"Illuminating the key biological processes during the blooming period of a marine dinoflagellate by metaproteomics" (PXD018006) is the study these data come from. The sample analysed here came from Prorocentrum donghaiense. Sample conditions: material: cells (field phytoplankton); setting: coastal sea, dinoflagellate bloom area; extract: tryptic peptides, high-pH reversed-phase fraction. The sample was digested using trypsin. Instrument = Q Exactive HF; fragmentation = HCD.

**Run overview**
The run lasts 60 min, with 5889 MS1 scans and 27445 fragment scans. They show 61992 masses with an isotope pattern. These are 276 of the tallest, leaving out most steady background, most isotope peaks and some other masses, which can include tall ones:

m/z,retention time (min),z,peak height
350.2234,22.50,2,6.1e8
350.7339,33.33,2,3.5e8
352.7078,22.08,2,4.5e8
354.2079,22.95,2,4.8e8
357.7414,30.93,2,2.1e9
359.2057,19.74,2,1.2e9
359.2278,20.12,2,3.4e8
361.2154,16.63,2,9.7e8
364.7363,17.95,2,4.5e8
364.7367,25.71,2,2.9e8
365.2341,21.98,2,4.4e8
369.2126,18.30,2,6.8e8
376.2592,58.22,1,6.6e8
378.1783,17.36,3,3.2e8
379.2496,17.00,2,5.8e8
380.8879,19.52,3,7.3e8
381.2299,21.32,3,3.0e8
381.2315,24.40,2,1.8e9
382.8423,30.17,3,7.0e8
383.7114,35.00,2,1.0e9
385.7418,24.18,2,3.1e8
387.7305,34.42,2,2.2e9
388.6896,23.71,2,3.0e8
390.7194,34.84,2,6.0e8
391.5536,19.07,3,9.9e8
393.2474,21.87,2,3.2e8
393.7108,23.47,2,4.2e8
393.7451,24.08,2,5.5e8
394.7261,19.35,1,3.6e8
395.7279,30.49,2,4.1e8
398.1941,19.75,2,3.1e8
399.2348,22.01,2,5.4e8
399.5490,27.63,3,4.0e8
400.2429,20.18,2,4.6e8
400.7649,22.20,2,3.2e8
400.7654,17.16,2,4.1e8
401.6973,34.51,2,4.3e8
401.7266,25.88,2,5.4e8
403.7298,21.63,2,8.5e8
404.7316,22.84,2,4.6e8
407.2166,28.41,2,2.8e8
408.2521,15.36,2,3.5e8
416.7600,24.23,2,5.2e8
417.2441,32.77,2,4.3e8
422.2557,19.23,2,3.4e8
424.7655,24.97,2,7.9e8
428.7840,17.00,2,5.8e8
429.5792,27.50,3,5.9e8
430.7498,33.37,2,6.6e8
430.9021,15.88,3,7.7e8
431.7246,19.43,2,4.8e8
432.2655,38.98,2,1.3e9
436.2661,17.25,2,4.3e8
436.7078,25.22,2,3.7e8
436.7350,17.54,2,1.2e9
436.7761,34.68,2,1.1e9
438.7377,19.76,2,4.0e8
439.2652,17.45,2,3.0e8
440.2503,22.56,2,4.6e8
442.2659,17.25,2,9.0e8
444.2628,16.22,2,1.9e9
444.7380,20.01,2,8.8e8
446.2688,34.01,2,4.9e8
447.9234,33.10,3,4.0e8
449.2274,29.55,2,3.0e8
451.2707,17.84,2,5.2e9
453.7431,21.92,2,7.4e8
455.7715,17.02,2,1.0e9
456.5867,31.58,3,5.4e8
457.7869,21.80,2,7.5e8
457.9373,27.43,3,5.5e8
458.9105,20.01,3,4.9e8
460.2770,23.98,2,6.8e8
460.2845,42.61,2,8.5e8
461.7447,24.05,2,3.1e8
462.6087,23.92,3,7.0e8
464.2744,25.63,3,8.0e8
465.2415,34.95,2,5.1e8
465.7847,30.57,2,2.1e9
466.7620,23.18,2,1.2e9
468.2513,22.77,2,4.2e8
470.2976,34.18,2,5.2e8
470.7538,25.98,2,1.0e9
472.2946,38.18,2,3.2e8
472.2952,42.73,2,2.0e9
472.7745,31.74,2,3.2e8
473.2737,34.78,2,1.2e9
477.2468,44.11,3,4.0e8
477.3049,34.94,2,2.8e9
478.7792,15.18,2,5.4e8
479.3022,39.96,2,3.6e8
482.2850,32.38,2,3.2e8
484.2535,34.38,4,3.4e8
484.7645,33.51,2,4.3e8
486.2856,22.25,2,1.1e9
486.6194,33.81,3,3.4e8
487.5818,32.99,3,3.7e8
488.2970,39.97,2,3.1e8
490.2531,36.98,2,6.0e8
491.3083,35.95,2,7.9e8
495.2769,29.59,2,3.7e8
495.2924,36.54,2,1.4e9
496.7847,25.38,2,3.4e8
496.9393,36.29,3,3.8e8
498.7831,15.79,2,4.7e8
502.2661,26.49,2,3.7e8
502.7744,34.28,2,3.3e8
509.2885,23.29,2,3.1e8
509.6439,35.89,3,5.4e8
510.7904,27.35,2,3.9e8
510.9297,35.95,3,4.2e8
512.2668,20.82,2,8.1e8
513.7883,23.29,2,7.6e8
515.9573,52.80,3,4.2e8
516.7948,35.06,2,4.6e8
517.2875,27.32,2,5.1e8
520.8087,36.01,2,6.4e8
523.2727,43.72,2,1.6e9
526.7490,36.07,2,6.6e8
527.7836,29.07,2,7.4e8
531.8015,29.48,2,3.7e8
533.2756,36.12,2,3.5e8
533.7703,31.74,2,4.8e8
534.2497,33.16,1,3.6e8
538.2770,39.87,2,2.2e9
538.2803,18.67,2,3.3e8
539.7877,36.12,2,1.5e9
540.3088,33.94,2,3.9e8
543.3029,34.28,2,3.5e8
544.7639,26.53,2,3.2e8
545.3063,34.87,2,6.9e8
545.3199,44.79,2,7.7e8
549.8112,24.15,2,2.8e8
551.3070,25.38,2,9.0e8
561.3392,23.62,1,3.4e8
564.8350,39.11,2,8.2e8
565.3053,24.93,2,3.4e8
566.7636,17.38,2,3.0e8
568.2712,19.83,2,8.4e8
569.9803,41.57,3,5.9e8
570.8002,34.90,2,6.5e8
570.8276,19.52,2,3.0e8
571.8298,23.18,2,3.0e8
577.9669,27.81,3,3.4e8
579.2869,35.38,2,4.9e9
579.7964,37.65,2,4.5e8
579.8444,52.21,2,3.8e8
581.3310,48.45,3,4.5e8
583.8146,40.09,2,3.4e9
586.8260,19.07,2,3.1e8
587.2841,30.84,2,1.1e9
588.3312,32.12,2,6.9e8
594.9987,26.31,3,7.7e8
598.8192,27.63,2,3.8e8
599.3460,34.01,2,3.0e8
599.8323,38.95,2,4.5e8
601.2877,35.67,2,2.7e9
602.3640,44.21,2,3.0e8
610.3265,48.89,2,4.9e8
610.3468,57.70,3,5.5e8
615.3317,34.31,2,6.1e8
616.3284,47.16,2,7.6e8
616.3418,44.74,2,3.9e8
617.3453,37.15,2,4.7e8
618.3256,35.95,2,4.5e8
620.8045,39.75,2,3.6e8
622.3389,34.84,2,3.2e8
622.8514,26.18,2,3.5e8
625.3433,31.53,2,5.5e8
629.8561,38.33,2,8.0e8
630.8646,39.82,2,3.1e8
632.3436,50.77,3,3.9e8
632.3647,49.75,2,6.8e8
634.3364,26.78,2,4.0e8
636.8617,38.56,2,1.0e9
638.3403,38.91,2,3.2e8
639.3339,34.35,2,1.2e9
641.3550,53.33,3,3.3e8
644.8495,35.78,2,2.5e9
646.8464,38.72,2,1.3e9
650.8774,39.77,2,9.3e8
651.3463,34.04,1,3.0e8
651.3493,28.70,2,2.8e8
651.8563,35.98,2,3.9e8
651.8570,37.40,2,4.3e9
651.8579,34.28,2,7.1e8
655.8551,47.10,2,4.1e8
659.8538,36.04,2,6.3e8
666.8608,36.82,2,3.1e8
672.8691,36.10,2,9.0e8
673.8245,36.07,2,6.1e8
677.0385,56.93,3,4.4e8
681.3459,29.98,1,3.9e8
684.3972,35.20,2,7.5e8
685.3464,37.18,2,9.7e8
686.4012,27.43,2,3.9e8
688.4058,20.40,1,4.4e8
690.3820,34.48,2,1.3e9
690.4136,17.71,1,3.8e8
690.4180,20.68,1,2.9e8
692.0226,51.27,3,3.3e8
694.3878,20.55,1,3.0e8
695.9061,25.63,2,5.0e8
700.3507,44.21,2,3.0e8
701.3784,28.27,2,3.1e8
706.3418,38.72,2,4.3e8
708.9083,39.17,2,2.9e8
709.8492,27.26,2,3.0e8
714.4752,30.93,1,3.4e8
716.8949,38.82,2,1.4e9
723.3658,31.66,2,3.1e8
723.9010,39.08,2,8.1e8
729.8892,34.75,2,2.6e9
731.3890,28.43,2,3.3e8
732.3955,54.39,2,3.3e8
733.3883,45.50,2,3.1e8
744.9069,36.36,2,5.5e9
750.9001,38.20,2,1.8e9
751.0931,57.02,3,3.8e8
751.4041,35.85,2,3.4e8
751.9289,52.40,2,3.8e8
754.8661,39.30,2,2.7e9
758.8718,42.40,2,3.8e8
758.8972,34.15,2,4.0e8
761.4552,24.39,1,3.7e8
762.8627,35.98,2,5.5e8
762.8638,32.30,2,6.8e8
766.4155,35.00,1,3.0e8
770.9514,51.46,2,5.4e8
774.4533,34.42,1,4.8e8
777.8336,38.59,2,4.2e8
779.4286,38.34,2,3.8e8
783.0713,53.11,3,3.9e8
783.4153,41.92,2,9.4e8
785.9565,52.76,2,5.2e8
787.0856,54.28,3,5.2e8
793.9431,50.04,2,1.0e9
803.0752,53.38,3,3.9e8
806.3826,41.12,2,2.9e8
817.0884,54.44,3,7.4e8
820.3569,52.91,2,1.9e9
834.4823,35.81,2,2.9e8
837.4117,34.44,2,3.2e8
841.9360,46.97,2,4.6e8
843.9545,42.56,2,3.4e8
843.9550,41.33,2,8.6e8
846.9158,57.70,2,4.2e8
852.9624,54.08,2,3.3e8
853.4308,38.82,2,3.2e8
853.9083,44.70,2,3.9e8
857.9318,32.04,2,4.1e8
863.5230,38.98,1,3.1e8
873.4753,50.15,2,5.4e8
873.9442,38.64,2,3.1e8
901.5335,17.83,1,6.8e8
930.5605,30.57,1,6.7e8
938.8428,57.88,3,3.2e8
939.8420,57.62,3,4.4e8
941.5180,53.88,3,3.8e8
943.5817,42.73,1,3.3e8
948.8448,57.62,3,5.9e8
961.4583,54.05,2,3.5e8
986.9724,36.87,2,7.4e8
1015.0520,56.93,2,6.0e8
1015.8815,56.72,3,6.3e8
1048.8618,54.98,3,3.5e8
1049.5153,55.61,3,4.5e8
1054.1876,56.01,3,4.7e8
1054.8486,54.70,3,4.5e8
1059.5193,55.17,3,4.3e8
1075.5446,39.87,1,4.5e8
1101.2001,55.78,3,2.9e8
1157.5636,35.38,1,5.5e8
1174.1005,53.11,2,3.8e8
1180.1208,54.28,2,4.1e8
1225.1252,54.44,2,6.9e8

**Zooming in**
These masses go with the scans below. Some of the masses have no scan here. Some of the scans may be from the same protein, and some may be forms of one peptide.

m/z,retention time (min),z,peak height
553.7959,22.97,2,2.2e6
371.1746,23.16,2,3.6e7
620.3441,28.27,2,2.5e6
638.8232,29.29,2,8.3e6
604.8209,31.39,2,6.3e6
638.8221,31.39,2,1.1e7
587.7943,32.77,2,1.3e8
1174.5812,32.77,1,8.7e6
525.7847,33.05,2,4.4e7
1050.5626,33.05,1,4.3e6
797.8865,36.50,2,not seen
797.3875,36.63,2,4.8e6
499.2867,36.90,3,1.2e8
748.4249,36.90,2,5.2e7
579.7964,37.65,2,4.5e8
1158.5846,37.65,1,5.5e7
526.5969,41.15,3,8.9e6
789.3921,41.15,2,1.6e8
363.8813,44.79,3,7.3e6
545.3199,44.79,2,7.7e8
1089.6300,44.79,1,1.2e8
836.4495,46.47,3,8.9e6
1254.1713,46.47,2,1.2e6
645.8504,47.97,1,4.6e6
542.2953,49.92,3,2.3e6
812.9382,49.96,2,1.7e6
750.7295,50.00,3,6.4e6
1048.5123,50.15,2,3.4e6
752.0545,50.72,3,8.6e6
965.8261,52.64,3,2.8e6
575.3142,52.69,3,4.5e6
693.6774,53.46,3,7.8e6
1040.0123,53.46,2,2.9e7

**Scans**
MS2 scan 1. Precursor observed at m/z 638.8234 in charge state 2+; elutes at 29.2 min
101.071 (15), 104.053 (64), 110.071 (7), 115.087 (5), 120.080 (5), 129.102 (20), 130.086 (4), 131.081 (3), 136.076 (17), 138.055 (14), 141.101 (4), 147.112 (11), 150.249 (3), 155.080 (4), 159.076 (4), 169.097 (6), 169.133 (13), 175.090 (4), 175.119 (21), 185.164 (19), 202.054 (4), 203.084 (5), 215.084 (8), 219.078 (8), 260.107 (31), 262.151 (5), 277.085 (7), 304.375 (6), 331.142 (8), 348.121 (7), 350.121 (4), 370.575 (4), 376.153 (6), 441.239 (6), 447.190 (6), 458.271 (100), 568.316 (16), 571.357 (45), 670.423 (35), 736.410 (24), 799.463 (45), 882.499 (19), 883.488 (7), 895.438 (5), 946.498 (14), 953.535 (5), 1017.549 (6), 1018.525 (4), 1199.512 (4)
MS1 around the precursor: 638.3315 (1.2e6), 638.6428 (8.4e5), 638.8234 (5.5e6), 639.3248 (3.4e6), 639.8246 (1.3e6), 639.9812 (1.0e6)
Fragment assignments: {"175.119": "y1", "262.151": "y2", "458.271": "y4", "571.357": "y5", "670.423": "y6", "799.463": "y7", "946.498": "y8", "1017.549": "y9", "260.107": "b3", "331.142": "b4", "441.239": "y4-NH3", "882.499": "y8-CH4SO", "953.535": "y9-CH4SO", "101.071": "a2", "175.090": "internal-AM-CO", "203.084": "internal-AM", "219.078": "internal-AM(+15.99)", "277.085": "internal-M(+15.99)E", "348.121": "internal-AM(+15.99)E", "350.121": "internal-MAM(+15.99)", "376.153": "internal-M(+15.99)EV", "447.190": "internal-AM(+15.99)EV", "104.053": "Imm-M"}
Candidate sequences:
- GAMAM(+15.99)EVIPVSR, 0.99
Protein: Peptidylprolyl isomerase (PCOR1329_LOCUS679, A0ABN9PFQ0, Prorocentrum cordatum)

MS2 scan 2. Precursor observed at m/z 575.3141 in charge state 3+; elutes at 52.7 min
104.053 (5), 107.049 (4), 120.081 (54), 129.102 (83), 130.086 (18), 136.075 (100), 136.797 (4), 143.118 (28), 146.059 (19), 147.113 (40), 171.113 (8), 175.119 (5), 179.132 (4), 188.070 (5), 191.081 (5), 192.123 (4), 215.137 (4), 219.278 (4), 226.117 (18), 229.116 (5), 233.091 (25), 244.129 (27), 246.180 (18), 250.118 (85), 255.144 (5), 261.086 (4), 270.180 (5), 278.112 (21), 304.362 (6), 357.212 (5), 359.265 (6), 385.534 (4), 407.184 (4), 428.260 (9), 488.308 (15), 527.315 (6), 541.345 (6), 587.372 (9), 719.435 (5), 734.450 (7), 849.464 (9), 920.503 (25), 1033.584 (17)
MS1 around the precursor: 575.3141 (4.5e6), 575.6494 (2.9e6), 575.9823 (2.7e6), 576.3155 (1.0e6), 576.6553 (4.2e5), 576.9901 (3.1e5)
Fragment assignments: {"147.113": "y1", "246.180": "y2", "359.265": "y3", "488.308": "y4", "587.372": "y5", "734.450": "y6", "849.464": "y7", "920.503": "y8", "1033.584": "y9", "278.112": "b2", "129.102": "y1-H2O", "130.086": "y1-NH3", "261.086": "b2-NH3", "250.118": "a2", "229.116": "internal-VE", "357.212": "internal-VEK", "120.081": "Imm-F", "136.075": "Imm-Y"}
Candidate sequences:
- NYGVEKIADFVELVK, 0.99
Protein: SPRY domain-containing protein (PCOR1329_LOCUS17746, A0ABN9RC63, Prorocentrum cordatum)

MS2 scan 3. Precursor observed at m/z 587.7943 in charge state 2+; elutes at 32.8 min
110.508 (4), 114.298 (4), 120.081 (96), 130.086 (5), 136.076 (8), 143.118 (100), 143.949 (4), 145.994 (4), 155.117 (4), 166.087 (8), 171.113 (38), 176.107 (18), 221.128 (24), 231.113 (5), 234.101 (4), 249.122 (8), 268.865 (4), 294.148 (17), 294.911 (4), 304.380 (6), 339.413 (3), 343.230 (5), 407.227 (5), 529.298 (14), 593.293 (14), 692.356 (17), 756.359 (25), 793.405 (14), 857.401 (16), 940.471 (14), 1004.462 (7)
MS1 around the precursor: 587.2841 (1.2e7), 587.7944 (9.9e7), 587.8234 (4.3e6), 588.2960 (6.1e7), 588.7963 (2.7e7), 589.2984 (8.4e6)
Fragment assignments: {"294.148": "y2", "407.227": "y3", "593.293": "y5", "756.359": "y6", "857.401": "y7", "1004.462": "y8", "171.113": "b2", "130.086": "y1-NH3", "343.230": "y3-CH4SO", "529.298": "y5-CH4SO", "692.356": "y6-CH4SO", "793.405": "y7-CH4SO", "940.471": "y8-CH4SO", "143.118": "a2", "221.128": "internal-FT-CO", "231.113": "internal-FT-H2O", "249.122": "internal-FT", "120.081": "Imm-F", "136.076": "Imm-Y"}
Candidate sequences:
- AVFTYGELM(+15.99)K, 0.99
Protein: Uncharacterized protein (PCOR1329_LOCUS33872, A0ABN9SYR4, Prorocentrum cordatum)

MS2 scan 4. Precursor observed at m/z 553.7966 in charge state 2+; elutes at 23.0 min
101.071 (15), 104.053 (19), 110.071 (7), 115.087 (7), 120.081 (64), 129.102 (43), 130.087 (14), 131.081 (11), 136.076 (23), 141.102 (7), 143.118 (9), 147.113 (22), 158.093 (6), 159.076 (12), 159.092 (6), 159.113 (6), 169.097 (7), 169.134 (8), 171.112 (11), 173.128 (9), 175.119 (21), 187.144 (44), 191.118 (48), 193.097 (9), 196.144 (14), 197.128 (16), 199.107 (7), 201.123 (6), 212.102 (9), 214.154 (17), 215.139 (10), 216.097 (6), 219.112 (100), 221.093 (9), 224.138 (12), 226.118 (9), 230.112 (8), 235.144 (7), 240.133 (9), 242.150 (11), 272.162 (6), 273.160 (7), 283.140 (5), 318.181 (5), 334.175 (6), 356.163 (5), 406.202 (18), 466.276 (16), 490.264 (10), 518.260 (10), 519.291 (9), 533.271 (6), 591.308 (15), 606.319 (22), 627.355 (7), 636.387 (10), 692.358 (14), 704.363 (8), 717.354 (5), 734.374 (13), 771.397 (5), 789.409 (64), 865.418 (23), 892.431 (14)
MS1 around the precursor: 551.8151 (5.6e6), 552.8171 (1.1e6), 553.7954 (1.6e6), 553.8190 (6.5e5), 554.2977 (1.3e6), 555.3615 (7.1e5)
Fragment assignments: {"147.113": "y1", "490.264": "y5", "591.308": "y6", "692.358": "y7", "789.409": "y8", "219.112": "b2", "318.181": "b3", "704.363": "b7", "129.102": "y1-H2O", "130.087": "y1-NH3", "771.397": "y8-H2O", "191.118": "a2", "216.097": "internal-SGA", "101.071": "Imm-Q", "120.081": "Imm-F"}
Candidate sequences:
- FAVPTTSGAQK, 0.99
Protein: Solute-binding protein family 3/N-terminal domain-containing protein (PCOR1329_LOCUS68532, A0ABN9WNE2, Prorocentrum cordatum)

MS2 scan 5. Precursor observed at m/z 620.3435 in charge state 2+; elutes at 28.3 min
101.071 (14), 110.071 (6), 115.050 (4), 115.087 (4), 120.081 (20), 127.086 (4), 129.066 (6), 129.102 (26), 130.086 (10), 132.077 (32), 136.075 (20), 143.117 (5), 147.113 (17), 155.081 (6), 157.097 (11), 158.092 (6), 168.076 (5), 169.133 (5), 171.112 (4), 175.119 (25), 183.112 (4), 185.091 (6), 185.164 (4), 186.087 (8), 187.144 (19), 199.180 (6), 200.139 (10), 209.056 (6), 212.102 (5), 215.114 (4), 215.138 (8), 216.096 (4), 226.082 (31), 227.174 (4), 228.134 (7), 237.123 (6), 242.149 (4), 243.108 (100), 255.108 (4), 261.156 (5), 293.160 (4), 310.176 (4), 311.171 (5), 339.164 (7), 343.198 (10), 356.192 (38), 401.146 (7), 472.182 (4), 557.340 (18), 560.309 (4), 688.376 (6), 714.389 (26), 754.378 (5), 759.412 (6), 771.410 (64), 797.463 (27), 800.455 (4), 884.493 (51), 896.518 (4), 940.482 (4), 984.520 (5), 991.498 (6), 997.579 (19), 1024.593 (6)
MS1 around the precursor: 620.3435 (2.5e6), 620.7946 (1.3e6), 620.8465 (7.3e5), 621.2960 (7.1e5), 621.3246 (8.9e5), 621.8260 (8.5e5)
Fragment assignments: {"175.119": "y1", "560.309": "y5", "714.389": "y7", "771.410": "y8", "884.493": "y9", "997.579": "y10", "243.108": "b2", "356.192": "b3", "158.092": "y1-NH3", "754.378": "y8-NH3", "226.082": "b2-NH3", "339.164": "b3-NH3", "215.114": "a2", "127.086": "internal-GP-CO", "143.117": "internal-LG-CO", "155.081": "internal-GP", "171.112": "internal-LG", "199.180": "internal-IL-CO", "200.139": "internal-NL-CO", "212.102": "internal-GPG", "227.174": "internal-IL", "228.134": "internal-NL", "242.149": "internal-QI", "101.071": "Imm-Q"}
Candidate sequences:
- NQILGPGSNLAR, 0.99
Protein: beta-glucosidase (PCOR1329_LOCUS69988, A0ABN9WRU8, Prorocentrum cordatum)

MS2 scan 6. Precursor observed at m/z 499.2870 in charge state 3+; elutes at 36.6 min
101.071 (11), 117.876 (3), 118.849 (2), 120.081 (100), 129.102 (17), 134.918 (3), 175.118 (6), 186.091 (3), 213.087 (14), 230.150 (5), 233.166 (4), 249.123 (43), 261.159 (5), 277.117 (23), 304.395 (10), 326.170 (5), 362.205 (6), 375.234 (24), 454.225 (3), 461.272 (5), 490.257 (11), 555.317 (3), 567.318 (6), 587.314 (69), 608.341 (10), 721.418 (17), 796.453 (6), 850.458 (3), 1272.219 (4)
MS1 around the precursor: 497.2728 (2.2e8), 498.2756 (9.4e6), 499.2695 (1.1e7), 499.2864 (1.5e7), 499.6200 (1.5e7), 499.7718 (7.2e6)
Fragment assignments: {"175.118": "y1", "375.234": "y3", "490.257": "y4", "587.314": "y5", "230.150": "b2", "555.317": "b5", "796.453": "b7", "326.170": "internal-LPD", "101.071": "Imm-Q"}
Candidate sequences:
- TKLPDLQIPDVTR, 0.99
Protein: Large ribosomal subunit protein uL11 C-terminal domain-containing protein (PCOR1329_LOCUS31391, A0ABN9SPP0, Prorocentrum cordatum)

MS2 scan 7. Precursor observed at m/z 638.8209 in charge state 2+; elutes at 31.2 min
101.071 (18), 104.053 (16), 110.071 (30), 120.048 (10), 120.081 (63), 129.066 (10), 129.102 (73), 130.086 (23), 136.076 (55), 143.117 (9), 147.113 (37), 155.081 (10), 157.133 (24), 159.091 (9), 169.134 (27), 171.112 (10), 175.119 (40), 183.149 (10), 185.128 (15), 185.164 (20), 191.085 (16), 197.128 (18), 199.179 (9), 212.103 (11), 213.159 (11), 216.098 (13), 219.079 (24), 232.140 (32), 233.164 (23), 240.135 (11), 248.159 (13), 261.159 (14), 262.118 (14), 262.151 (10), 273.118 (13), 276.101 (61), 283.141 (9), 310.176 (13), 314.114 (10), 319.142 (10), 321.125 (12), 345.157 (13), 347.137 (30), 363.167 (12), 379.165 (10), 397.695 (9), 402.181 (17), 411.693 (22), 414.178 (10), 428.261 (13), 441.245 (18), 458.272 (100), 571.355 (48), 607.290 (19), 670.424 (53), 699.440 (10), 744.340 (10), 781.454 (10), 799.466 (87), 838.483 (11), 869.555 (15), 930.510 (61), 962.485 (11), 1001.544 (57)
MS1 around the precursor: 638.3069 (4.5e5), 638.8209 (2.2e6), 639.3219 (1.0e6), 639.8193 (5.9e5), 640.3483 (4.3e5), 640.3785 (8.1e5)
Same precursor as scan 1, but 2 min later. A modification may sit on another residue here, which would move the fragments between the two sites. Shared peaks include scan 1's y1, y2, y4, y5, y6 and y7.
Fragment assignments: {"175.119": "y1", "262.151": "y2", "458.272": "y4", "571.355": "y5", "670.424": "y6", "799.466": "y7", "930.510": "y8", "1001.544": "y9", "129.066": "b2", "276.101": "b3", "347.137": "b4", "441.245": "y4-NH3", "781.454": "y7-H2O", "212.103": "b3-CH4SO", "283.141": "b4-CH4SO", "414.178": "b5-CH4SO", "101.071": "a2", "319.142": "a4", "169.134": "internal-PV-CO", "185.164": "internal-VI-CO", "191.085": "internal-AM(+15.99)-CO", "197.128": "internal-PV", "213.159": "internal-VI", "219.079": "internal-AM(+15.99)", "104.053": "Imm-M"}
Candidate sequences:
- GAM(+15.99)AMEVIPVSR, 0.99
Protein: Peptidylprolyl isomerase (PCOR1329_LOCUS679, A0ABN9PFQ0, Prorocentrum cordatum)

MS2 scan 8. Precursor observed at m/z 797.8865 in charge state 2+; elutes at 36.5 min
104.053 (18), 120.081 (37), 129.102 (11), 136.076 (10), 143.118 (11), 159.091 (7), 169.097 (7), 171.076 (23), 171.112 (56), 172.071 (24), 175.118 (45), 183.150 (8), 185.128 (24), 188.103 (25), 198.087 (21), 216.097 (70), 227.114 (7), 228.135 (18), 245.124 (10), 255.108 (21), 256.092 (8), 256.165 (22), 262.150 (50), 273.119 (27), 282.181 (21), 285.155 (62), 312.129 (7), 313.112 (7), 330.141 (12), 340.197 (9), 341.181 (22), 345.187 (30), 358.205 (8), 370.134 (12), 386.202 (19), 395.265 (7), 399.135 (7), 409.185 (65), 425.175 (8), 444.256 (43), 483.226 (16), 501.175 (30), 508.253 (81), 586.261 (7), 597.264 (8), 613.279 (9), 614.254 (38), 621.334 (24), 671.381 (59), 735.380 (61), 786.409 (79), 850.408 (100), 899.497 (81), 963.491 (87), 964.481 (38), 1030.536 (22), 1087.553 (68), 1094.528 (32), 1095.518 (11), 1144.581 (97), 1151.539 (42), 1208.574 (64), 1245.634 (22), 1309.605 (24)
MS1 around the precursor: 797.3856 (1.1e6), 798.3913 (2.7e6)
Fragment assignments: {"175.118": "y1", "262.150": "y2", "409.185": "y3", "508.253": "y4", "621.334": "y5", "735.380": "y6", "850.408": "y7", "963.491": "y8", "1094.528": "y9", "1208.574": "y11", "171.112": "b2", "285.155": "b3", "386.202": "b4", "245.124": "y2-NH3", "345.187": "y3-CH4SO", "444.256": "y4-CH4SO", "671.381": "y6-CH4SO", "786.409": "y7-CH4SO", "899.497": "y8-CH4SO", "1030.536": "y9-CH4SO", "1087.553": "y10-CH4SO", "1144.581": "y11-CH4SO", "613.279": "b7-H2O", "614.254": "b7-NH3", "143.118": "a2", "358.205": "a4", "172.071": "internal-GN", "188.103": "internal-NT-CO", "198.087": "internal-NT-H2O", "216.097": "internal-NT", "228.135": "internal-NI", "255.108": "internal-GNT-H2O", "273.119": "internal-GNT", "330.141": "internal-GNTG", "104.053": "Imm-M"}
Candidate sequences:
- IGNTGGMLDNIVM(+15.99)SR with an M+1 precursor, 0.90
Protein: ATP-citrate synthase (PCOR1329_LOCUS11703, A0ABN9QJ18, Prorocentrum cordatum)

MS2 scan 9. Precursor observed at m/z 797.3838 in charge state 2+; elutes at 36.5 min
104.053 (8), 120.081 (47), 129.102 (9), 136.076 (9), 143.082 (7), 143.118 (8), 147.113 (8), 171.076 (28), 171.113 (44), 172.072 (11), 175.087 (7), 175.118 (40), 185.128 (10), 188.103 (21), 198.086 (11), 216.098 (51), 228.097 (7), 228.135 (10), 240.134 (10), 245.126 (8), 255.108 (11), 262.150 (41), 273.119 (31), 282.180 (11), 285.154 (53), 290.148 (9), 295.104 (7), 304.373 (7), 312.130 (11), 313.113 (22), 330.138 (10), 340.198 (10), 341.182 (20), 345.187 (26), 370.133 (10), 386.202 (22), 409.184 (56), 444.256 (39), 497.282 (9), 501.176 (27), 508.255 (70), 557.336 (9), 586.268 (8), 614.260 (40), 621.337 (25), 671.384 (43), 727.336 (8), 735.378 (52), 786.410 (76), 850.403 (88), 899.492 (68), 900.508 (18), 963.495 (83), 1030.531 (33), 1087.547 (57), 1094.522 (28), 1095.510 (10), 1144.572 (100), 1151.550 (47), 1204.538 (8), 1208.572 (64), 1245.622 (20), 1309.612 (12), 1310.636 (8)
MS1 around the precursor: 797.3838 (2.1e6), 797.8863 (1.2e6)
Fragment assignments: {"175.118": "y1", "262.150": "y2", "409.184": "y3", "508.255": "y4", "621.337": "y5", "735.378": "y6", "850.403": "y7", "963.495": "y8", "1094.522": "y9", "1151.550": "y10", "1208.572": "y11", "1309.612": "y12", "171.113": "b2", "285.154": "b3", "386.202": "b4", "245.126": "y2-NH3", "345.187": "y3-CH4SO", "444.256": "y4-CH4SO", "557.336": "y5-CH4SO", "671.384": "y6-CH4SO", "786.410": "y7-CH4SO", "899.492": "y8-CH4SO", "1030.531": "y9-CH4SO", "1087.547": "y10-CH4SO", "1144.572": "y11-CH4SO", "1245.622": "y12-CH4SO", "614.260": "b7-NH3", "727.336": "b8-NH3", "143.118": "a2", "172.072": "internal-GN", "188.103": "internal-NT-CO", "198.086": "internal-NT-H2O", "216.098": "internal-NT", "228.135": "internal-NI", "255.108": "internal-GNT-H2O", "273.119": "internal-GNT", "330.138": "internal-GNTG", "104.053": "Imm-M"}
Candidate sequences:
- IGNTGGMLDNIVM(+15.99)SR, 0.90
Protein: ATP-citrate synthase (PCOR1329_LOCUS11703, A0ABN9QJ18, Prorocentrum cordatum)

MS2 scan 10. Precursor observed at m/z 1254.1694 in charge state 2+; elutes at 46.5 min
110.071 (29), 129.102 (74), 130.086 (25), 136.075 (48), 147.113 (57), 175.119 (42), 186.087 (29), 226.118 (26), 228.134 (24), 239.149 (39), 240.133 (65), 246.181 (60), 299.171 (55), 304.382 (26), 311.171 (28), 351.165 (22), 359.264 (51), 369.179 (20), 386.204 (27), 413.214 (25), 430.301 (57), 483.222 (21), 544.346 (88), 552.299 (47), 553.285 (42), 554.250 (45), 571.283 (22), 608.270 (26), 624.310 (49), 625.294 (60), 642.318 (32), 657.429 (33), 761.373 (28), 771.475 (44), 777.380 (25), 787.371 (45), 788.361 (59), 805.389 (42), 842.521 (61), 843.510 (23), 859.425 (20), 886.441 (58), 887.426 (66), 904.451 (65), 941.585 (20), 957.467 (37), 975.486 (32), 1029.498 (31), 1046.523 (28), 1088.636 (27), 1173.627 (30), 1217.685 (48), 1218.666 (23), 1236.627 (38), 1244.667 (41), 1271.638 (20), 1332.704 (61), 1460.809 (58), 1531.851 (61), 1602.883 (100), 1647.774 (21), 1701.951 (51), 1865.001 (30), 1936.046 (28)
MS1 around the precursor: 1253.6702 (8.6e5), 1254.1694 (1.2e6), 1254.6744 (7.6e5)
Fragment assignments: {"147.113": "y1", "246.181": "y2", "359.264": "y3", "430.301": "y4", "544.346": "y5", "657.429": "y6", "771.475": "y7", "842.521": "y8", "941.585": "y9", "1088.636": "y10", "1217.685": "y11", "1332.704": "y12", "1460.809": "y13", "1531.851": "y14", "1602.883": "y15", "1701.951": "y16", "1865.001": "y17", "1936.046": "y18", "129.102": "y1-H2O", "130.086": "y1-NH3", "240.133": "b2-H2O", "369.179": "b3-H2O", "483.222": "b4-H2O", "554.250": "b5-H2O", "625.294": "b6-H2O", "788.361": "b7-H2O", "887.426": "b8-H2O", "1029.498": "b10-H2O", "186.087": "internal-NA", "228.134": "internal-NI", "299.171": "internal-ANI", "386.204": "internal-AAKD", "413.214": "internal-ANIN", "136.075": "Imm-Y"}
Candidate sequences:
- EKENAAYVAAKDEFVANINAIVK, 0.90
Protein: a variant or close relative of Uncharacterized protein (PCOR1329_LOCUS33872, A0ABN9SYR4, Prorocentrum cordatum)

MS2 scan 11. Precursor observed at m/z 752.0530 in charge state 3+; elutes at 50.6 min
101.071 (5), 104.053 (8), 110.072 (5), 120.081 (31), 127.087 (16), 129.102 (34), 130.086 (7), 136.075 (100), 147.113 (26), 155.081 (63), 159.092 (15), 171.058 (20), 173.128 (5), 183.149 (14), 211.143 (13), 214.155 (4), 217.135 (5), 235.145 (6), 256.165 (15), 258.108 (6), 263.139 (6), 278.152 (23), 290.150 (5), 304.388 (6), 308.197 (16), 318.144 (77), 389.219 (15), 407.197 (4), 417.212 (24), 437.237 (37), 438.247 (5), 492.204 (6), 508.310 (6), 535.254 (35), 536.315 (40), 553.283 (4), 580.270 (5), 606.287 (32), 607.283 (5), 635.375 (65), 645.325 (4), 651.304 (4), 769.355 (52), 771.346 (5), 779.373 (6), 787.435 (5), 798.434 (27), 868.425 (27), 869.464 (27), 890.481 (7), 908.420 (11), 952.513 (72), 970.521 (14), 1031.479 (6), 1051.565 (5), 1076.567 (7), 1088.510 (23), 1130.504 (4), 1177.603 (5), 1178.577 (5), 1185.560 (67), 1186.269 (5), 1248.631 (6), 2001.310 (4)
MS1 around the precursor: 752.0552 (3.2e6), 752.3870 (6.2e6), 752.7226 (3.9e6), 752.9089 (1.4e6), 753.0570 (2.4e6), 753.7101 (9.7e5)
Fragment assignments: {"147.113": "y1", "278.152": "y2", "407.197": "y3", "535.254": "y5", "606.287": "y6", "769.355": "y7", "868.425": "y8", "1031.479": "y9", "1088.510": "y10", "1185.560": "y11", "308.197": "b3", "437.237": "b4", "536.315": "b5", "635.375": "b6", "798.434": "b7", "869.464": "b8", "970.521": "b9", "129.102": "y1-H2O", "130.086": "y1-NH3", "952.513": "b9-H2O", "1051.565": "b10-H2O", "508.310": "a5", "127.087": "internal-PG-CO", "155.081": "internal-PG", "183.149": "internal-PI-CO", "211.143": "internal-PI", "235.145": "internal-VY-CO", "258.108": "internal-GAE", "263.139": "internal-VY", "318.144": "internal-PGY", "417.212": "internal-VPGY", "104.053": "Imm-M", "136.075": "Imm-Y"}
Candidate sequences:
- PPIEVVYATVPGYVYAGAEMK, 0.99
Protein: Peptidylprolyl isomerase (PCOR1329_LOCUS679, A0ABN9PFQ0, Prorocentrum cordatum)

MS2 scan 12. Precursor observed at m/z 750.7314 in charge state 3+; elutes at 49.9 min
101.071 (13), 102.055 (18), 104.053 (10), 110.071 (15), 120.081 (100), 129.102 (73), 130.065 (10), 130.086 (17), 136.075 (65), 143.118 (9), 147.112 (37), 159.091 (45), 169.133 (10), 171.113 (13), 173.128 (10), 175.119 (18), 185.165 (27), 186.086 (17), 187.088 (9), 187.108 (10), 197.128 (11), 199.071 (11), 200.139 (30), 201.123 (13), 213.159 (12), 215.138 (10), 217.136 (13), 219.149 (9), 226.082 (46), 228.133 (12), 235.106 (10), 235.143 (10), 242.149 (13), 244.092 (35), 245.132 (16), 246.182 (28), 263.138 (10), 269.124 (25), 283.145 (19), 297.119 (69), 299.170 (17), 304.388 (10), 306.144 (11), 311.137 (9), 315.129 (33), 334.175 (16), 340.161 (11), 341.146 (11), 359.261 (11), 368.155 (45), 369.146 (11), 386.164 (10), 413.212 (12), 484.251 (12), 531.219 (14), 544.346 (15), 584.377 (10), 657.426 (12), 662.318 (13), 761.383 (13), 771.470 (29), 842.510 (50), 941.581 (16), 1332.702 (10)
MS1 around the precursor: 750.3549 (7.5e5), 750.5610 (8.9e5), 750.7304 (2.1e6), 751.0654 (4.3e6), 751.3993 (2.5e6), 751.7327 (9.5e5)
Compared with scan 10, this peptide measures about 257.15 Da lighter. Shared peaks include scan 10's y2, y3, y5, y6, y7, y8, y9 and y12.
Fragment assignments: {"147.112": "y1", "246.182": "y2", "359.261": "y3", "544.346": "y5", "657.426": "y6", "771.470": "y7", "842.510": "y8", "941.581": "y9", "1332.702": "y12", "244.092": "b2", "315.129": "b3", "386.164": "b4", "129.102": "y1-H2O", "130.086": "y1-NH3", "226.082": "b2-H2O", "297.119": "b3-H2O", "368.155": "b4-H2O", "369.146": "b4-NH3", "531.219": "b5-H2O", "102.055": "a1", "143.118": "internal-VA-CO", "171.113": "internal-VA", "185.165": "internal-IV-CO", "186.086": "internal-NA", "200.139": "internal-AK", "213.159": "internal-IV", "228.133": "internal-NI", "235.106": "internal-AY", "235.143": "internal-YV-CO", "242.149": "internal-VAA", "263.138": "internal-YV", "299.170": "internal-ANI", "306.144": "internal-AAY", "334.175": "internal-AYV", "413.212": "internal-ANIN", "120.081": "Imm-F", "136.075": "Imm-Y"}
Candidate sequences:
- ENAAYVAAKDEFVANINAIVK, 0.99
Protein: Uncharacterized protein (PCOR1329_LOCUS33872, A0ABN9SYR4, Prorocentrum cordatum)

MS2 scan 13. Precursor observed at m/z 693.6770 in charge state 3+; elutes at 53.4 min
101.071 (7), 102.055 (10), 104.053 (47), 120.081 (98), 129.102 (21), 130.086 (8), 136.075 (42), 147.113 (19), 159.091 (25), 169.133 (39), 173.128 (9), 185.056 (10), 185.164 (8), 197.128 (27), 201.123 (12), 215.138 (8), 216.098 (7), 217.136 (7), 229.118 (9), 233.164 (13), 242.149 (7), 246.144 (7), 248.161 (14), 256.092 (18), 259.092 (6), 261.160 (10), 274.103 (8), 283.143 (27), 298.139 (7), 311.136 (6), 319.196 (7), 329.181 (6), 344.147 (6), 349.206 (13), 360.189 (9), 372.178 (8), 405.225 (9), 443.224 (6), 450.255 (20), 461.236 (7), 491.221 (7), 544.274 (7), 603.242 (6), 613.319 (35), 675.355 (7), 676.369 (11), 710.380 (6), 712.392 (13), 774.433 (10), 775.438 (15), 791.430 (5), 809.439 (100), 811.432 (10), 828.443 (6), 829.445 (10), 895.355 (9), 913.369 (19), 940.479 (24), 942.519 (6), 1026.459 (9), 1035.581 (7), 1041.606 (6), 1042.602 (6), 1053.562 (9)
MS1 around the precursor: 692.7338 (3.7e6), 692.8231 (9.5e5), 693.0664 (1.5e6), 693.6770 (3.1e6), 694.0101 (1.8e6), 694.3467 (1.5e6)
Fragment assignments: {"147.113": "y1", "248.161": "y2", "349.206": "y3", "450.255": "y4", "613.319": "y5", "712.392": "y6", "809.439": "y7", "405.225": "y7++", "940.479": "y8", "1053.562": "y9", "311.136": "b2", "913.369": "b7", "1026.459": "b8", "129.102": "y1-H2O", "130.086": "y1-NH3", "791.430": "y7-H2O", "895.355": "b7-H2O", "283.143": "a2", "169.133": "internal-PV-CO", "197.128": "internal-PV", "259.092": "internal-EE", "360.189": "internal-PVY", "372.178": "internal-EEI", "461.236": "internal-PVYT", "102.055": "Imm-E", "104.053": "Imm-M", "120.081": "Imm-F", "136.075": "Imm-Y", "159.091": "Imm-W"}
Candidate sequences:
- FYWGTEEILMPVYTTTK, 0.99
Protein: ATP-citrate synthase (PCOR1329_LOCUS11703, A0ABN9QJ18, Prorocentrum cordatum)

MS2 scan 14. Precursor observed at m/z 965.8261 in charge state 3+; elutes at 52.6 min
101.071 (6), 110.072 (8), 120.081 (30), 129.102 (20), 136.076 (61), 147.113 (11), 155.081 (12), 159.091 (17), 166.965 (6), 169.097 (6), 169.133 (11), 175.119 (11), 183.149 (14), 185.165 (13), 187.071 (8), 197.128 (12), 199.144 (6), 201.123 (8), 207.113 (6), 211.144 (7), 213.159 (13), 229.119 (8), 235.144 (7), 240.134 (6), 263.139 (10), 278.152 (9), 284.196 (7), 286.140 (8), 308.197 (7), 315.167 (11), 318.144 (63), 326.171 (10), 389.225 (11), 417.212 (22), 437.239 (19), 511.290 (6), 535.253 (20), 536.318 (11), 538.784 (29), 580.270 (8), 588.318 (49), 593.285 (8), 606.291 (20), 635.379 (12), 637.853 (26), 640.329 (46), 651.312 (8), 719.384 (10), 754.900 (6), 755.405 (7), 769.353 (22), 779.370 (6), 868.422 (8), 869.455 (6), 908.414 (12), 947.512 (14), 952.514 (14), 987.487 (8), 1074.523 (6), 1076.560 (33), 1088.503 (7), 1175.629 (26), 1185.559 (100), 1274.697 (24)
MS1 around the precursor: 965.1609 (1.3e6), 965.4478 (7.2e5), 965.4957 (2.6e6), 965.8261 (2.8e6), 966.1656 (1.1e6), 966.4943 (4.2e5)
Fragment assignments: none
Candidate sequences: none found

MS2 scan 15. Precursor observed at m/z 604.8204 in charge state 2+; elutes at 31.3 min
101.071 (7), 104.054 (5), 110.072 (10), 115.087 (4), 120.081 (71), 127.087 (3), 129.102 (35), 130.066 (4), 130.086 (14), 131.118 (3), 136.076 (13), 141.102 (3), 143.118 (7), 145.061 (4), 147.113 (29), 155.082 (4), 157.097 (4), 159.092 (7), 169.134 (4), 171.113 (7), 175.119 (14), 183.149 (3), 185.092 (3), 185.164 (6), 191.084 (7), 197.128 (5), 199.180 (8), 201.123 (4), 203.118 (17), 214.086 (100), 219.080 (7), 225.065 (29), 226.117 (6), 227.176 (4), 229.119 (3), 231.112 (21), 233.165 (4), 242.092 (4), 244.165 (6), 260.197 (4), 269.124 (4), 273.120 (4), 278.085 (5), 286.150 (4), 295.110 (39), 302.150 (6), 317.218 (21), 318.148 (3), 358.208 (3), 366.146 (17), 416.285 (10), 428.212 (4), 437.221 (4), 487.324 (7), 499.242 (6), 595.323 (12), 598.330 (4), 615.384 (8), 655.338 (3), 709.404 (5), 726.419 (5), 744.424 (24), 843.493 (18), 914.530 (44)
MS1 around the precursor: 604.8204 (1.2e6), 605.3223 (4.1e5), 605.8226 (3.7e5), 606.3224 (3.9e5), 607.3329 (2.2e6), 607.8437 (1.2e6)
Fragment assignments: {"147.113": "y1", "260.197": "y2", "317.218": "y3", "416.285": "y4", "487.324": "y5", "244.165": "y5++", "615.384": "y6", "744.424": "y7", "843.493": "y8", "914.530": "y9", "295.110": "b2", "366.146": "b3", "129.102": "y1-H2O", "130.086": "y1-NH3", "726.419": "y7-H2O", "231.112": "b2-CH4SO", "302.150": "b3-CH4SO", "143.118": "internal-AV-CO", "157.097": "internal-VG", "171.113": "internal-AV", "191.084": "internal-M(+15.99)A-CO", "201.123": "internal-VE-CO", "219.080": "internal-M(+15.99)A", "229.119": "internal-VE", "318.148": "internal-M(+15.99)AV", "428.212": "internal-AVEQ", "101.071": "Imm-Q", "104.054": "Imm-M", "120.081": "Imm-F"}
Candidate sequences:
- FM(+15.99)AVEQAVGLK, 0.99
Protein: Solute-binding protein family 3/N-terminal domain-containing protein (PCOR1329_LOCUS68532, A0ABN9WNE2, Prorocentrum cordatum)

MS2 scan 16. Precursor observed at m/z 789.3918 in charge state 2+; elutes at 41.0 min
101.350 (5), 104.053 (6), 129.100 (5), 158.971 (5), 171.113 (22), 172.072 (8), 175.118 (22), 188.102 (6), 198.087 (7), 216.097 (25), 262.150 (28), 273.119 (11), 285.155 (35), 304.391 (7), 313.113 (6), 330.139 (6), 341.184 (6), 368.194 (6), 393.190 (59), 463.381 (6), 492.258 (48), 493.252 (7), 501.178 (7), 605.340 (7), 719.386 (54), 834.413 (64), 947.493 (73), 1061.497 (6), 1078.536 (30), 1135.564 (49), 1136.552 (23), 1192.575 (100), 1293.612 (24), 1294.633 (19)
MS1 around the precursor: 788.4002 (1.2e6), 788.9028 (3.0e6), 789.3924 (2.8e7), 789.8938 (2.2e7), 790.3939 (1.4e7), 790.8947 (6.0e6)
Against scan 9, the neutral mass is about 15.98 Da lighter. The peaks in common include that scan's b2, b3, y1 and y2. Shifted by that mass: scan 9's y3 to 393.190, y5 to 605.340, y6 to 719.386, y7 to 834.413, y8 to 947.493.
Fragment assignments: {"175.118": "y1", "262.150": "y2", "393.190": "y3", "492.258": "y4", "605.340": "y5", "719.386": "y6", "834.413": "y7", "947.493": "y8", "1078.536": "y9", "1135.564": "y10", "1192.575": "y11", "171.113": "b2", "285.155": "b3", "368.194": "b4-H2O", "172.072": "internal-GN", "188.102": "internal-NT-CO", "198.087": "internal-NT-H2O", "216.097": "internal-NT", "273.119": "internal-GNT", "330.139": "internal-GNTG", "104.053": "Imm-M"}
Candidate sequences:
- IGNTGGMLDNIVMSR, 0.99
Protein: ATP-citrate synthase (PCOR1329_LOCUS11703, A0ABN9QJ18, Prorocentrum cordatum)

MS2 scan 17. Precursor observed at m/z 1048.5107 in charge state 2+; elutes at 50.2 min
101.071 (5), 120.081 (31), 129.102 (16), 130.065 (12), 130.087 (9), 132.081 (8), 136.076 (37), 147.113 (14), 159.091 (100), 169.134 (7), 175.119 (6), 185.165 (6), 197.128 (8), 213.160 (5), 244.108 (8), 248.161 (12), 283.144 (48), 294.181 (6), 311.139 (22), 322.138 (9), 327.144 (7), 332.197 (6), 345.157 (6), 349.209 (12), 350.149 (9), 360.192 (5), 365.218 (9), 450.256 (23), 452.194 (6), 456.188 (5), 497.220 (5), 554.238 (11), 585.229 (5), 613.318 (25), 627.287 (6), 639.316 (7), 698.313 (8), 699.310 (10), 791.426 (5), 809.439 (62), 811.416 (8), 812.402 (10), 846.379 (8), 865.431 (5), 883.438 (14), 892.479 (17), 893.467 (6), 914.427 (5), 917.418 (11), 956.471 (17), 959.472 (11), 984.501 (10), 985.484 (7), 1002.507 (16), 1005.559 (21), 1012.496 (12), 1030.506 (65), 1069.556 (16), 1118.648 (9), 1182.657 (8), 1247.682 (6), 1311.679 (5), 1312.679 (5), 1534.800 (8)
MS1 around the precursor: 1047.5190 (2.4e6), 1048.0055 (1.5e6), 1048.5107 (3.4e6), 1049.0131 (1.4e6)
Fragment assignments: {"147.113": "y1", "248.161": "y2", "349.209": "y3", "450.256": "y4", "613.318": "y5", "809.439": "y7", "956.471": "y8", "1069.556": "y9", "1182.657": "y10", "1311.679": "y11", "311.139": "b2", "497.220": "b3", "554.238": "b4", "129.102": "y1-H2O", "130.087": "y1-NH3", "791.426": "y7-H2O", "892.479": "y8-CH4SO", "1005.559": "y9-CH4SO", "1118.648": "y10-CH4SO", "1247.682": "y11-CH4SO", "1534.800": "y14-CH4SO", "283.144": "a2", "169.134": "internal-PV-CO", "197.128": "internal-PV", "244.108": "internal-WG", "327.144": "internal-WGT-H2O", "345.157": "internal-WGT", "350.149": "internal-YW", "360.192": "internal-PVY", "120.081": "Imm-F", "136.076": "Imm-Y", "159.091": "Imm-W", "1312.679": "y11 isotope"}
Candidate sequences:
- FYWGTEEILM(+15.99)PVYTTTK with an M+1 precursor, 0.99
Protein: ATP-citrate synthase (PCOR1329_LOCUS11703, A0ABN9QJ18, Prorocentrum cordatum)

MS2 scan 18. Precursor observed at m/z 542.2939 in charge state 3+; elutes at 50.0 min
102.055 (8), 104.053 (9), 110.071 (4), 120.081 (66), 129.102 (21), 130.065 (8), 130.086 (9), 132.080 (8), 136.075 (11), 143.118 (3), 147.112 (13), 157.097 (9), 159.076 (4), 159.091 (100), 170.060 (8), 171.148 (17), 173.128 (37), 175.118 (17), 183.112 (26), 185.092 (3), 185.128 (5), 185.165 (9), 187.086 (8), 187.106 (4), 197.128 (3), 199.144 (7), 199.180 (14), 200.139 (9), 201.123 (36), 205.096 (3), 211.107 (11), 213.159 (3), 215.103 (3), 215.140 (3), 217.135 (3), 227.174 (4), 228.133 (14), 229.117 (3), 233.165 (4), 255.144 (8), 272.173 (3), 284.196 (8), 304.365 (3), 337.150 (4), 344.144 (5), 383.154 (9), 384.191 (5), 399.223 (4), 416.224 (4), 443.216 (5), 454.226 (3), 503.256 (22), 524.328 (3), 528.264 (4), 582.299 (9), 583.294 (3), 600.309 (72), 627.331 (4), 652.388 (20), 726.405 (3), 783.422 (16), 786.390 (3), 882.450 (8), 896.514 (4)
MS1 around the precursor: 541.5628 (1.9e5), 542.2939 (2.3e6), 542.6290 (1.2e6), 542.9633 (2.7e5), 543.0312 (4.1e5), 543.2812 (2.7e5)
Fragment assignments: {"175.118": "y1", "272.173": "y2", "416.224": "y4", "503.256": "y5", "600.309": "y6", "786.390": "y7", "199.144": "b2", "443.216": "b4", "726.405": "b7", "255.144": "y2-NH3", "582.299": "y6-H2O", "882.450": "y8-NH3", "171.148": "a2", "284.196": "internal-VLA", "344.144": "internal-VED", "399.223": "internal-DVLA", "102.055": "Imm-E", "159.091": "Imm-W"}
Candidate sequences:
- VVEDVLALWPSGSPR, 0.99
Protein: Uncharacterized protein (PCOR1329_LOCUS6212, A0ABN9PUW1, Prorocentrum cordatum)

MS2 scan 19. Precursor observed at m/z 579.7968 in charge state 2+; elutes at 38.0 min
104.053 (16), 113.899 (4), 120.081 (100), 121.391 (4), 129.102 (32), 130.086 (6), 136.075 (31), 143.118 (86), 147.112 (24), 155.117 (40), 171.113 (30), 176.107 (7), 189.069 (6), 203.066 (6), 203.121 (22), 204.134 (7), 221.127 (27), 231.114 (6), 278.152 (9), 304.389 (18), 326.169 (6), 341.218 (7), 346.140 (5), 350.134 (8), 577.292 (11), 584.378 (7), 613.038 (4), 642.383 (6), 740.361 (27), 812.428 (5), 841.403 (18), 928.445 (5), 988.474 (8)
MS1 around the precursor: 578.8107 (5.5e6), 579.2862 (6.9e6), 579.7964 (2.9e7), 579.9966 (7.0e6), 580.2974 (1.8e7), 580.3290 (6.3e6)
Against scan 3, this peptide measures about 16.00 Da lighter. Recurring here: scan 3's b2. Shifted by that mass: scan 3's y2 to 278.152, y5 to 577.292, y6 to 740.361, y7 to 841.403, y8 to 988.474.
Fragment assignments: {"147.112": "y1", "278.152": "y2", "577.292": "y5", "740.361": "y6", "841.403": "y7", "988.474": "y8", "171.113": "b2", "129.102": "y1-H2O", "130.086": "y1-NH3", "143.118": "a2", "350.134": "internal-YGE", "104.053": "Imm-M", "120.081": "Imm-F", "136.075": "Imm-Y"}
Candidate sequences:
- AVFTYGELMK, 0.99
Protein: Uncharacterized protein (PCOR1329_LOCUS33872, A0ABN9SYR4, Prorocentrum cordatum)

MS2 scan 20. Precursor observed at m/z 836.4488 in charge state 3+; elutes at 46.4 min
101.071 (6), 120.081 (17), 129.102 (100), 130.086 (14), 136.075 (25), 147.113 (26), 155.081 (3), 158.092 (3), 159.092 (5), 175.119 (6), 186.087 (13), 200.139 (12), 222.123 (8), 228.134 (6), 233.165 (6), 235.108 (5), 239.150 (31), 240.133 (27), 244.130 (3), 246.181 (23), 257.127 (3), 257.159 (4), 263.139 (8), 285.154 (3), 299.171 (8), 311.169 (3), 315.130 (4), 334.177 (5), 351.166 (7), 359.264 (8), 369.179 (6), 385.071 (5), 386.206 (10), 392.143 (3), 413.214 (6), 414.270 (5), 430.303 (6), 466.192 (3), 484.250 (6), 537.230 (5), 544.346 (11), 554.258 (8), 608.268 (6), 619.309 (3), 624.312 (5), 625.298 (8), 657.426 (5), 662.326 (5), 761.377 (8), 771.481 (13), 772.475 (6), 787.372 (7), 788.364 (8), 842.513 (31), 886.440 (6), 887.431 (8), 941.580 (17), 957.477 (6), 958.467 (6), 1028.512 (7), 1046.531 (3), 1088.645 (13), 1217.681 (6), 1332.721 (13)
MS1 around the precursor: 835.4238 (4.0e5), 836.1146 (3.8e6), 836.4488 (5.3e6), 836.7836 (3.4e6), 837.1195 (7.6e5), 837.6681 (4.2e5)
The same neutral mass as scan 10, in a different charge state and at about the same time. Shared peaks include scan 10's y5, y6, y7, y8, y9, y10, y11 and y12.
Fragment assignments: {"147.113": "y1", "246.181": "y2", "359.264": "y3", "430.303": "y4", "544.346": "y5", "657.426": "y6", "771.481": "y7", "842.513": "y8", "941.580": "y9", "1088.645": "y10", "1217.681": "y11", "1332.721": "y12", "129.102": "y1-H2O", "130.086": "y1-NH3", "240.133": "b2-H2O", "369.179": "b3-H2O", "554.258": "b5-H2O", "625.298": "b6-H2O", "788.364": "b7-H2O", "887.431": "b8-H2O", "958.467": "b9-H2O", "158.092": "internal-NA-CO", "186.087": "internal-NA", "200.139": "internal-AK", "228.134": "internal-NI", "235.108": "internal-AY", "244.130": "internal-KD", "257.127": "internal-NAA", "263.139": "internal-YV", "285.154": "internal-VAN", "299.171": "internal-ANI", "315.130": "internal-ENA", "334.177": "internal-AYV", "386.206": "internal-AAKD", "392.143": "internal-DEF", "413.214": "internal-ANIN", "120.081": "Imm-F", "136.075": "Imm-Y"}
Candidate sequences:
- EKENAAYVAAKDEFVANINAIVK, 0.90
Protein: a variant or close relative of Uncharacterized protein (PCOR1329_LOCUS33872, A0ABN9SYR4, Prorocentrum cordatum)

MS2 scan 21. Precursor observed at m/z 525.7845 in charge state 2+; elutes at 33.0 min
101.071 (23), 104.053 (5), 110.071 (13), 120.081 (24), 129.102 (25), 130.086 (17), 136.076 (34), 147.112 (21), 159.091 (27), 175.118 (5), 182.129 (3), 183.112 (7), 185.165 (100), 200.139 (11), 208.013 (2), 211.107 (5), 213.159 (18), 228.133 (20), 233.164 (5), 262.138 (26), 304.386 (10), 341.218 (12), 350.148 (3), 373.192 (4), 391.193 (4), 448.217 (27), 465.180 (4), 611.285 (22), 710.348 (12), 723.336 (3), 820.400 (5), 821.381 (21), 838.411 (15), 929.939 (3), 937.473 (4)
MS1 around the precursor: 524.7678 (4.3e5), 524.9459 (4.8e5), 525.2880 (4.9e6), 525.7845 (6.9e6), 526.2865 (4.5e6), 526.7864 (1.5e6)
Fragment assignments: {"147.112": "y1", "262.138": "y2", "448.217": "y3", "611.285": "y4", "710.348": "y5", "838.411": "y6", "937.473": "y7", "213.159": "b2", "341.218": "b3", "129.102": "y1-H2O", "130.086": "y1-NH3", "820.400": "y6-H2O", "821.381": "y6-NH3", "185.165": "a2", "200.139": "internal-VQ-CO", "228.133": "internal-VQ", "350.148": "internal-YW", "391.193": "internal-QVY", "101.071": "Imm-Q", "136.076": "Imm-Y", "159.091": "Imm-W"}
Candidate sequences:
- IVQVYWDK, 0.99
Protein: PCI domain-containing protein (PCOR1329_LOCUS824, A0ABN9P8U8, Prorocentrum cordatum)

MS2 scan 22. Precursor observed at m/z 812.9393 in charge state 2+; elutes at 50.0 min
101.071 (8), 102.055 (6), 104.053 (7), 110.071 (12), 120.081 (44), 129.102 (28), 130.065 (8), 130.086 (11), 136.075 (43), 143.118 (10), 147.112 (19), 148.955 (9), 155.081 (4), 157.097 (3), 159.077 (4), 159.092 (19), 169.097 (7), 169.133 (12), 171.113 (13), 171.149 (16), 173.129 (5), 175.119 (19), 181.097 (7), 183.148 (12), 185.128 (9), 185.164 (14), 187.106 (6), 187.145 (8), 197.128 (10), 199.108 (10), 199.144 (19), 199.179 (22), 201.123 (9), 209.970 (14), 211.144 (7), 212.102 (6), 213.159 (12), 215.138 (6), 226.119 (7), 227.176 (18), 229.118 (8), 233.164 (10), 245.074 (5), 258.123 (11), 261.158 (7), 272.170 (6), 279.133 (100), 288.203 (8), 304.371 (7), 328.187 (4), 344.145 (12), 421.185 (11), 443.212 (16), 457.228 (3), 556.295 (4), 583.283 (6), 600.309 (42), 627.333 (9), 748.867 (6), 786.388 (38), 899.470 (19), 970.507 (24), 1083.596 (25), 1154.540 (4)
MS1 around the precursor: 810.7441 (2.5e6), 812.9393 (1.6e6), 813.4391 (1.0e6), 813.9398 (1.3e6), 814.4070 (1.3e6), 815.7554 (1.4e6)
Same neutral mass as scan 18, in a different charge state and at about the same time. The peaks in common include that scan's b2, b4, y1, y2, y6 and y7.
Fragment assignments: {"175.119": "y1", "272.170": "y2", "600.309": "y6", "786.388": "y7", "899.470": "y8", "970.507": "y9", "1083.596": "y10", "199.144": "b2", "328.187": "b3", "443.212": "b4", "583.283": "y6-NH3", "171.149": "a2", "344.145": "internal-VED", "457.228": "internal-EDVL", "102.055": "Imm-E", "159.092": "Imm-W"}
Candidate sequences:
- VVEDVLALWPSGSPR, 0.99
Protein: Uncharacterized protein (PCOR1329_LOCUS6212, A0ABN9PUW1, Prorocentrum cordatum)

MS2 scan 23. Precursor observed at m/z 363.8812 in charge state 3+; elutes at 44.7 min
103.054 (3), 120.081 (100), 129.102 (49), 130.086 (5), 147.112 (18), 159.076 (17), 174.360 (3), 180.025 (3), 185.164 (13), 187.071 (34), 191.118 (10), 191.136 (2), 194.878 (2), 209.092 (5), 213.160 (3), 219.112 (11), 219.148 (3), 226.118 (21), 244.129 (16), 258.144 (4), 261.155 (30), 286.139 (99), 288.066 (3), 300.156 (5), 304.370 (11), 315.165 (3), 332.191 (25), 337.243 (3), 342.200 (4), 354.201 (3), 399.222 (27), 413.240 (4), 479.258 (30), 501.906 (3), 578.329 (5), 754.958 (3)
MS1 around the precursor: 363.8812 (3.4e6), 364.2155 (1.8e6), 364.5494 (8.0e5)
Fragment assignments: {"147.112": "y1", "261.155": "y2", "332.191": "y3", "479.258": "y4", "578.329": "y5", "187.071": "b2", "286.139": "b3", "399.222": "b4", "129.102": "y1-H2O", "130.086": "y1-NH3", "244.129": "y2-NH3", "315.165": "y3-NH3", "159.076": "a2", "258.144": "a3", "185.164": "internal-VL-CO", "191.118": "internal-FA-CO", "213.160": "internal-VL", "219.112": "internal-FA", "120.081": "Imm-F"}
Candidate sequences:
- DAVLLVFANK, 0.99
Protein: ADP-ribosylation factor 6 (PCOR1329_LOCUS21077, A0ABN9RL37, Prorocentrum cordatum)

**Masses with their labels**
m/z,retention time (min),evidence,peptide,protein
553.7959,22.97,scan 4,FAVPTTSGAQK,Solute-binding protein family 3/N-terminal domain-containing protein (A0ABN9WNE2)
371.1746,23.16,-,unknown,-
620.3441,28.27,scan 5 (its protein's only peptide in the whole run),NQILGPGSNLAR,beta-glucosidase (A0ABN9WRU8) (rests on one peptide)
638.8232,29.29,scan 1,GAMAM(+15.99)EVIPVSR,Peptidylprolyl isomerase (A0ABN9PFQ0)
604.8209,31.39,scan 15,FM(+15.99)AVEQAVGLK,Solute-binding protein family 3/N-terminal domain-containing protein (A0ABN9WNE2)
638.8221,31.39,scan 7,GAM(+15.99)AMEVIPVSR,Peptidylprolyl isomerase (A0ABN9PFQ0)
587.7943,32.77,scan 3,AVFTYGELM(+15.99)K,Uncharacterized protein (A0ABN9SYR4)
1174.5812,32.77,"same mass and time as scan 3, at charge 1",AVFTYGELM(+15.99)K,Uncharacterized protein (A0ABN9SYR4)
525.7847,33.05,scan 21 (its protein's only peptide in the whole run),IVQVYWDK,PCI domain-containing protein (A0ABN9P8U8) (rests on one peptide)
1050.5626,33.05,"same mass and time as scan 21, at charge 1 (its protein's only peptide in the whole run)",IVQVYWDK,PCI domain-containing protein (A0ABN9P8U8) (rests on one peptide)
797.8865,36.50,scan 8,IGNTGGMLDNIVM(+15.99)SR with an M+1 precursor,ATP-citrate synthase (A0ABN9QJ18)
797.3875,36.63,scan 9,IGNTGGMLDNIVM(+15.99)SR,ATP-citrate synthase (A0ABN9QJ18)
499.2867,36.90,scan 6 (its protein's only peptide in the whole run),TKLPDLQIPDVTR,Large ribosomal subunit protein uL11 C-terminal domain-containing protein (A0ABN9SPP0) (rests on one peptide)
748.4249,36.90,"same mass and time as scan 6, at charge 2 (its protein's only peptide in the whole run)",TKLPDLQIPDVTR,Large ribosomal subunit protein uL11 C-terminal domain-containing protein (A0ABN9SPP0) (rests on one peptide)
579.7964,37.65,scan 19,AVFTYGELMK,Uncharacterized protein (A0ABN9SYR4)
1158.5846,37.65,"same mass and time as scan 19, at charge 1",AVFTYGELMK,Uncharacterized protein (A0ABN9SYR4)
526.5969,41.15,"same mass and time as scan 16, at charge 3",IGNTGGMLDNIVMSR,ATP-citrate synthase (A0ABN9QJ18)
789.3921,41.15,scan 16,IGNTGGMLDNIVMSR,ATP-citrate synthase (A0ABN9QJ18)
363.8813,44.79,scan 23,DAVLLVFANK,ADP-ribosylation factor 6 (A0ABN9RL37)
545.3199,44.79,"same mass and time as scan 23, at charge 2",DAVLLVFANK,ADP-ribosylation factor 6 (A0ABN9RL37)
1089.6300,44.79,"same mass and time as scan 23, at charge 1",DAVLLVFANK,ADP-ribosylation factor 6 (A0ABN9RL37)
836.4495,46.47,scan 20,EKENAAYVAAKDEFVANINAIVK,a variant or close relative of Uncharacterized protein (A0ABN9SYR4)
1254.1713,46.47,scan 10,EKENAAYVAAKDEFVANINAIVK,a variant or close relative of Uncharacterized protein (A0ABN9SYR4)
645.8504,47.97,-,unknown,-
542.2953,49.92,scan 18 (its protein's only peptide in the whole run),VVEDVLALWPSGSPR,Uncharacterized protein (A0ABN9PUW1) (rests on one peptide)
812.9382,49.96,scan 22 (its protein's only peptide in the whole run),VVEDVLALWPSGSPR,Uncharacterized protein (A0ABN9PUW1) (rests on one peptide)
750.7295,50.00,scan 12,ENAAYVAAKDEFVANINAIVK,Uncharacterized protein (A0ABN9SYR4)
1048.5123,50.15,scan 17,FYWGTEEILM(+15.99)PVYTTTK with an M+1 precursor,ATP-citrate synthase (A0ABN9QJ18)
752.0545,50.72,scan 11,PPIEVVYATVPGYVYAGAEMK,Peptidylprolyl isomerase (A0ABN9PFQ0)
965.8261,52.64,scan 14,unknown,-
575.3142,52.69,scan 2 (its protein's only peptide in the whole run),NYGVEKIADFVELVK,SPRY domain-containing protein (A0ABN9RC63) (rests on one peptide)
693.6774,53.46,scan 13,FYWGTEEILMPVYTTTK,ATP-citrate synthase (A0ABN9QJ18)
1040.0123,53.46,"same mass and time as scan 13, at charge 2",FYWGTEEILMPVYTTTK,ATP-citrate synthase (A0ABN9QJ18)

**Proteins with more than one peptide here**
- Scans 1, 7 and 11: 2 peptides of Peptidylprolyl isomerase (PCOR1329_LOCUS679, A0ABN9PFQ0, Prorocentrum cordatum). These scans cover residues 93-104 and 173-193 of its 202 residues.
- Scans 3, 10, 12, 19 and 20: 3 peptides of Uncharacterized protein (PCOR1329_LOCUS33872, A0ABN9SYR4, Prorocentrum cordatum) or of its close relatives.
- Scans 4 and 15: 2 peptides of Solute-binding protein family 3/N-terminal domain-containing protein (PCOR1329_LOCUS68532, A0ABN9WNE2, Prorocentrum cordatum). These scans cover residues 127-137 and 214-224 of its 263 residues.
- Scans 8, 9, 13, 16 and 17: 2 peptides of ATP-citrate synthase (PCOR1329_LOCUS11703, A0ABN9QJ18, Prorocentrum cordatum). These scans cover residues 524-540 and 619-633 of its 1084 residues.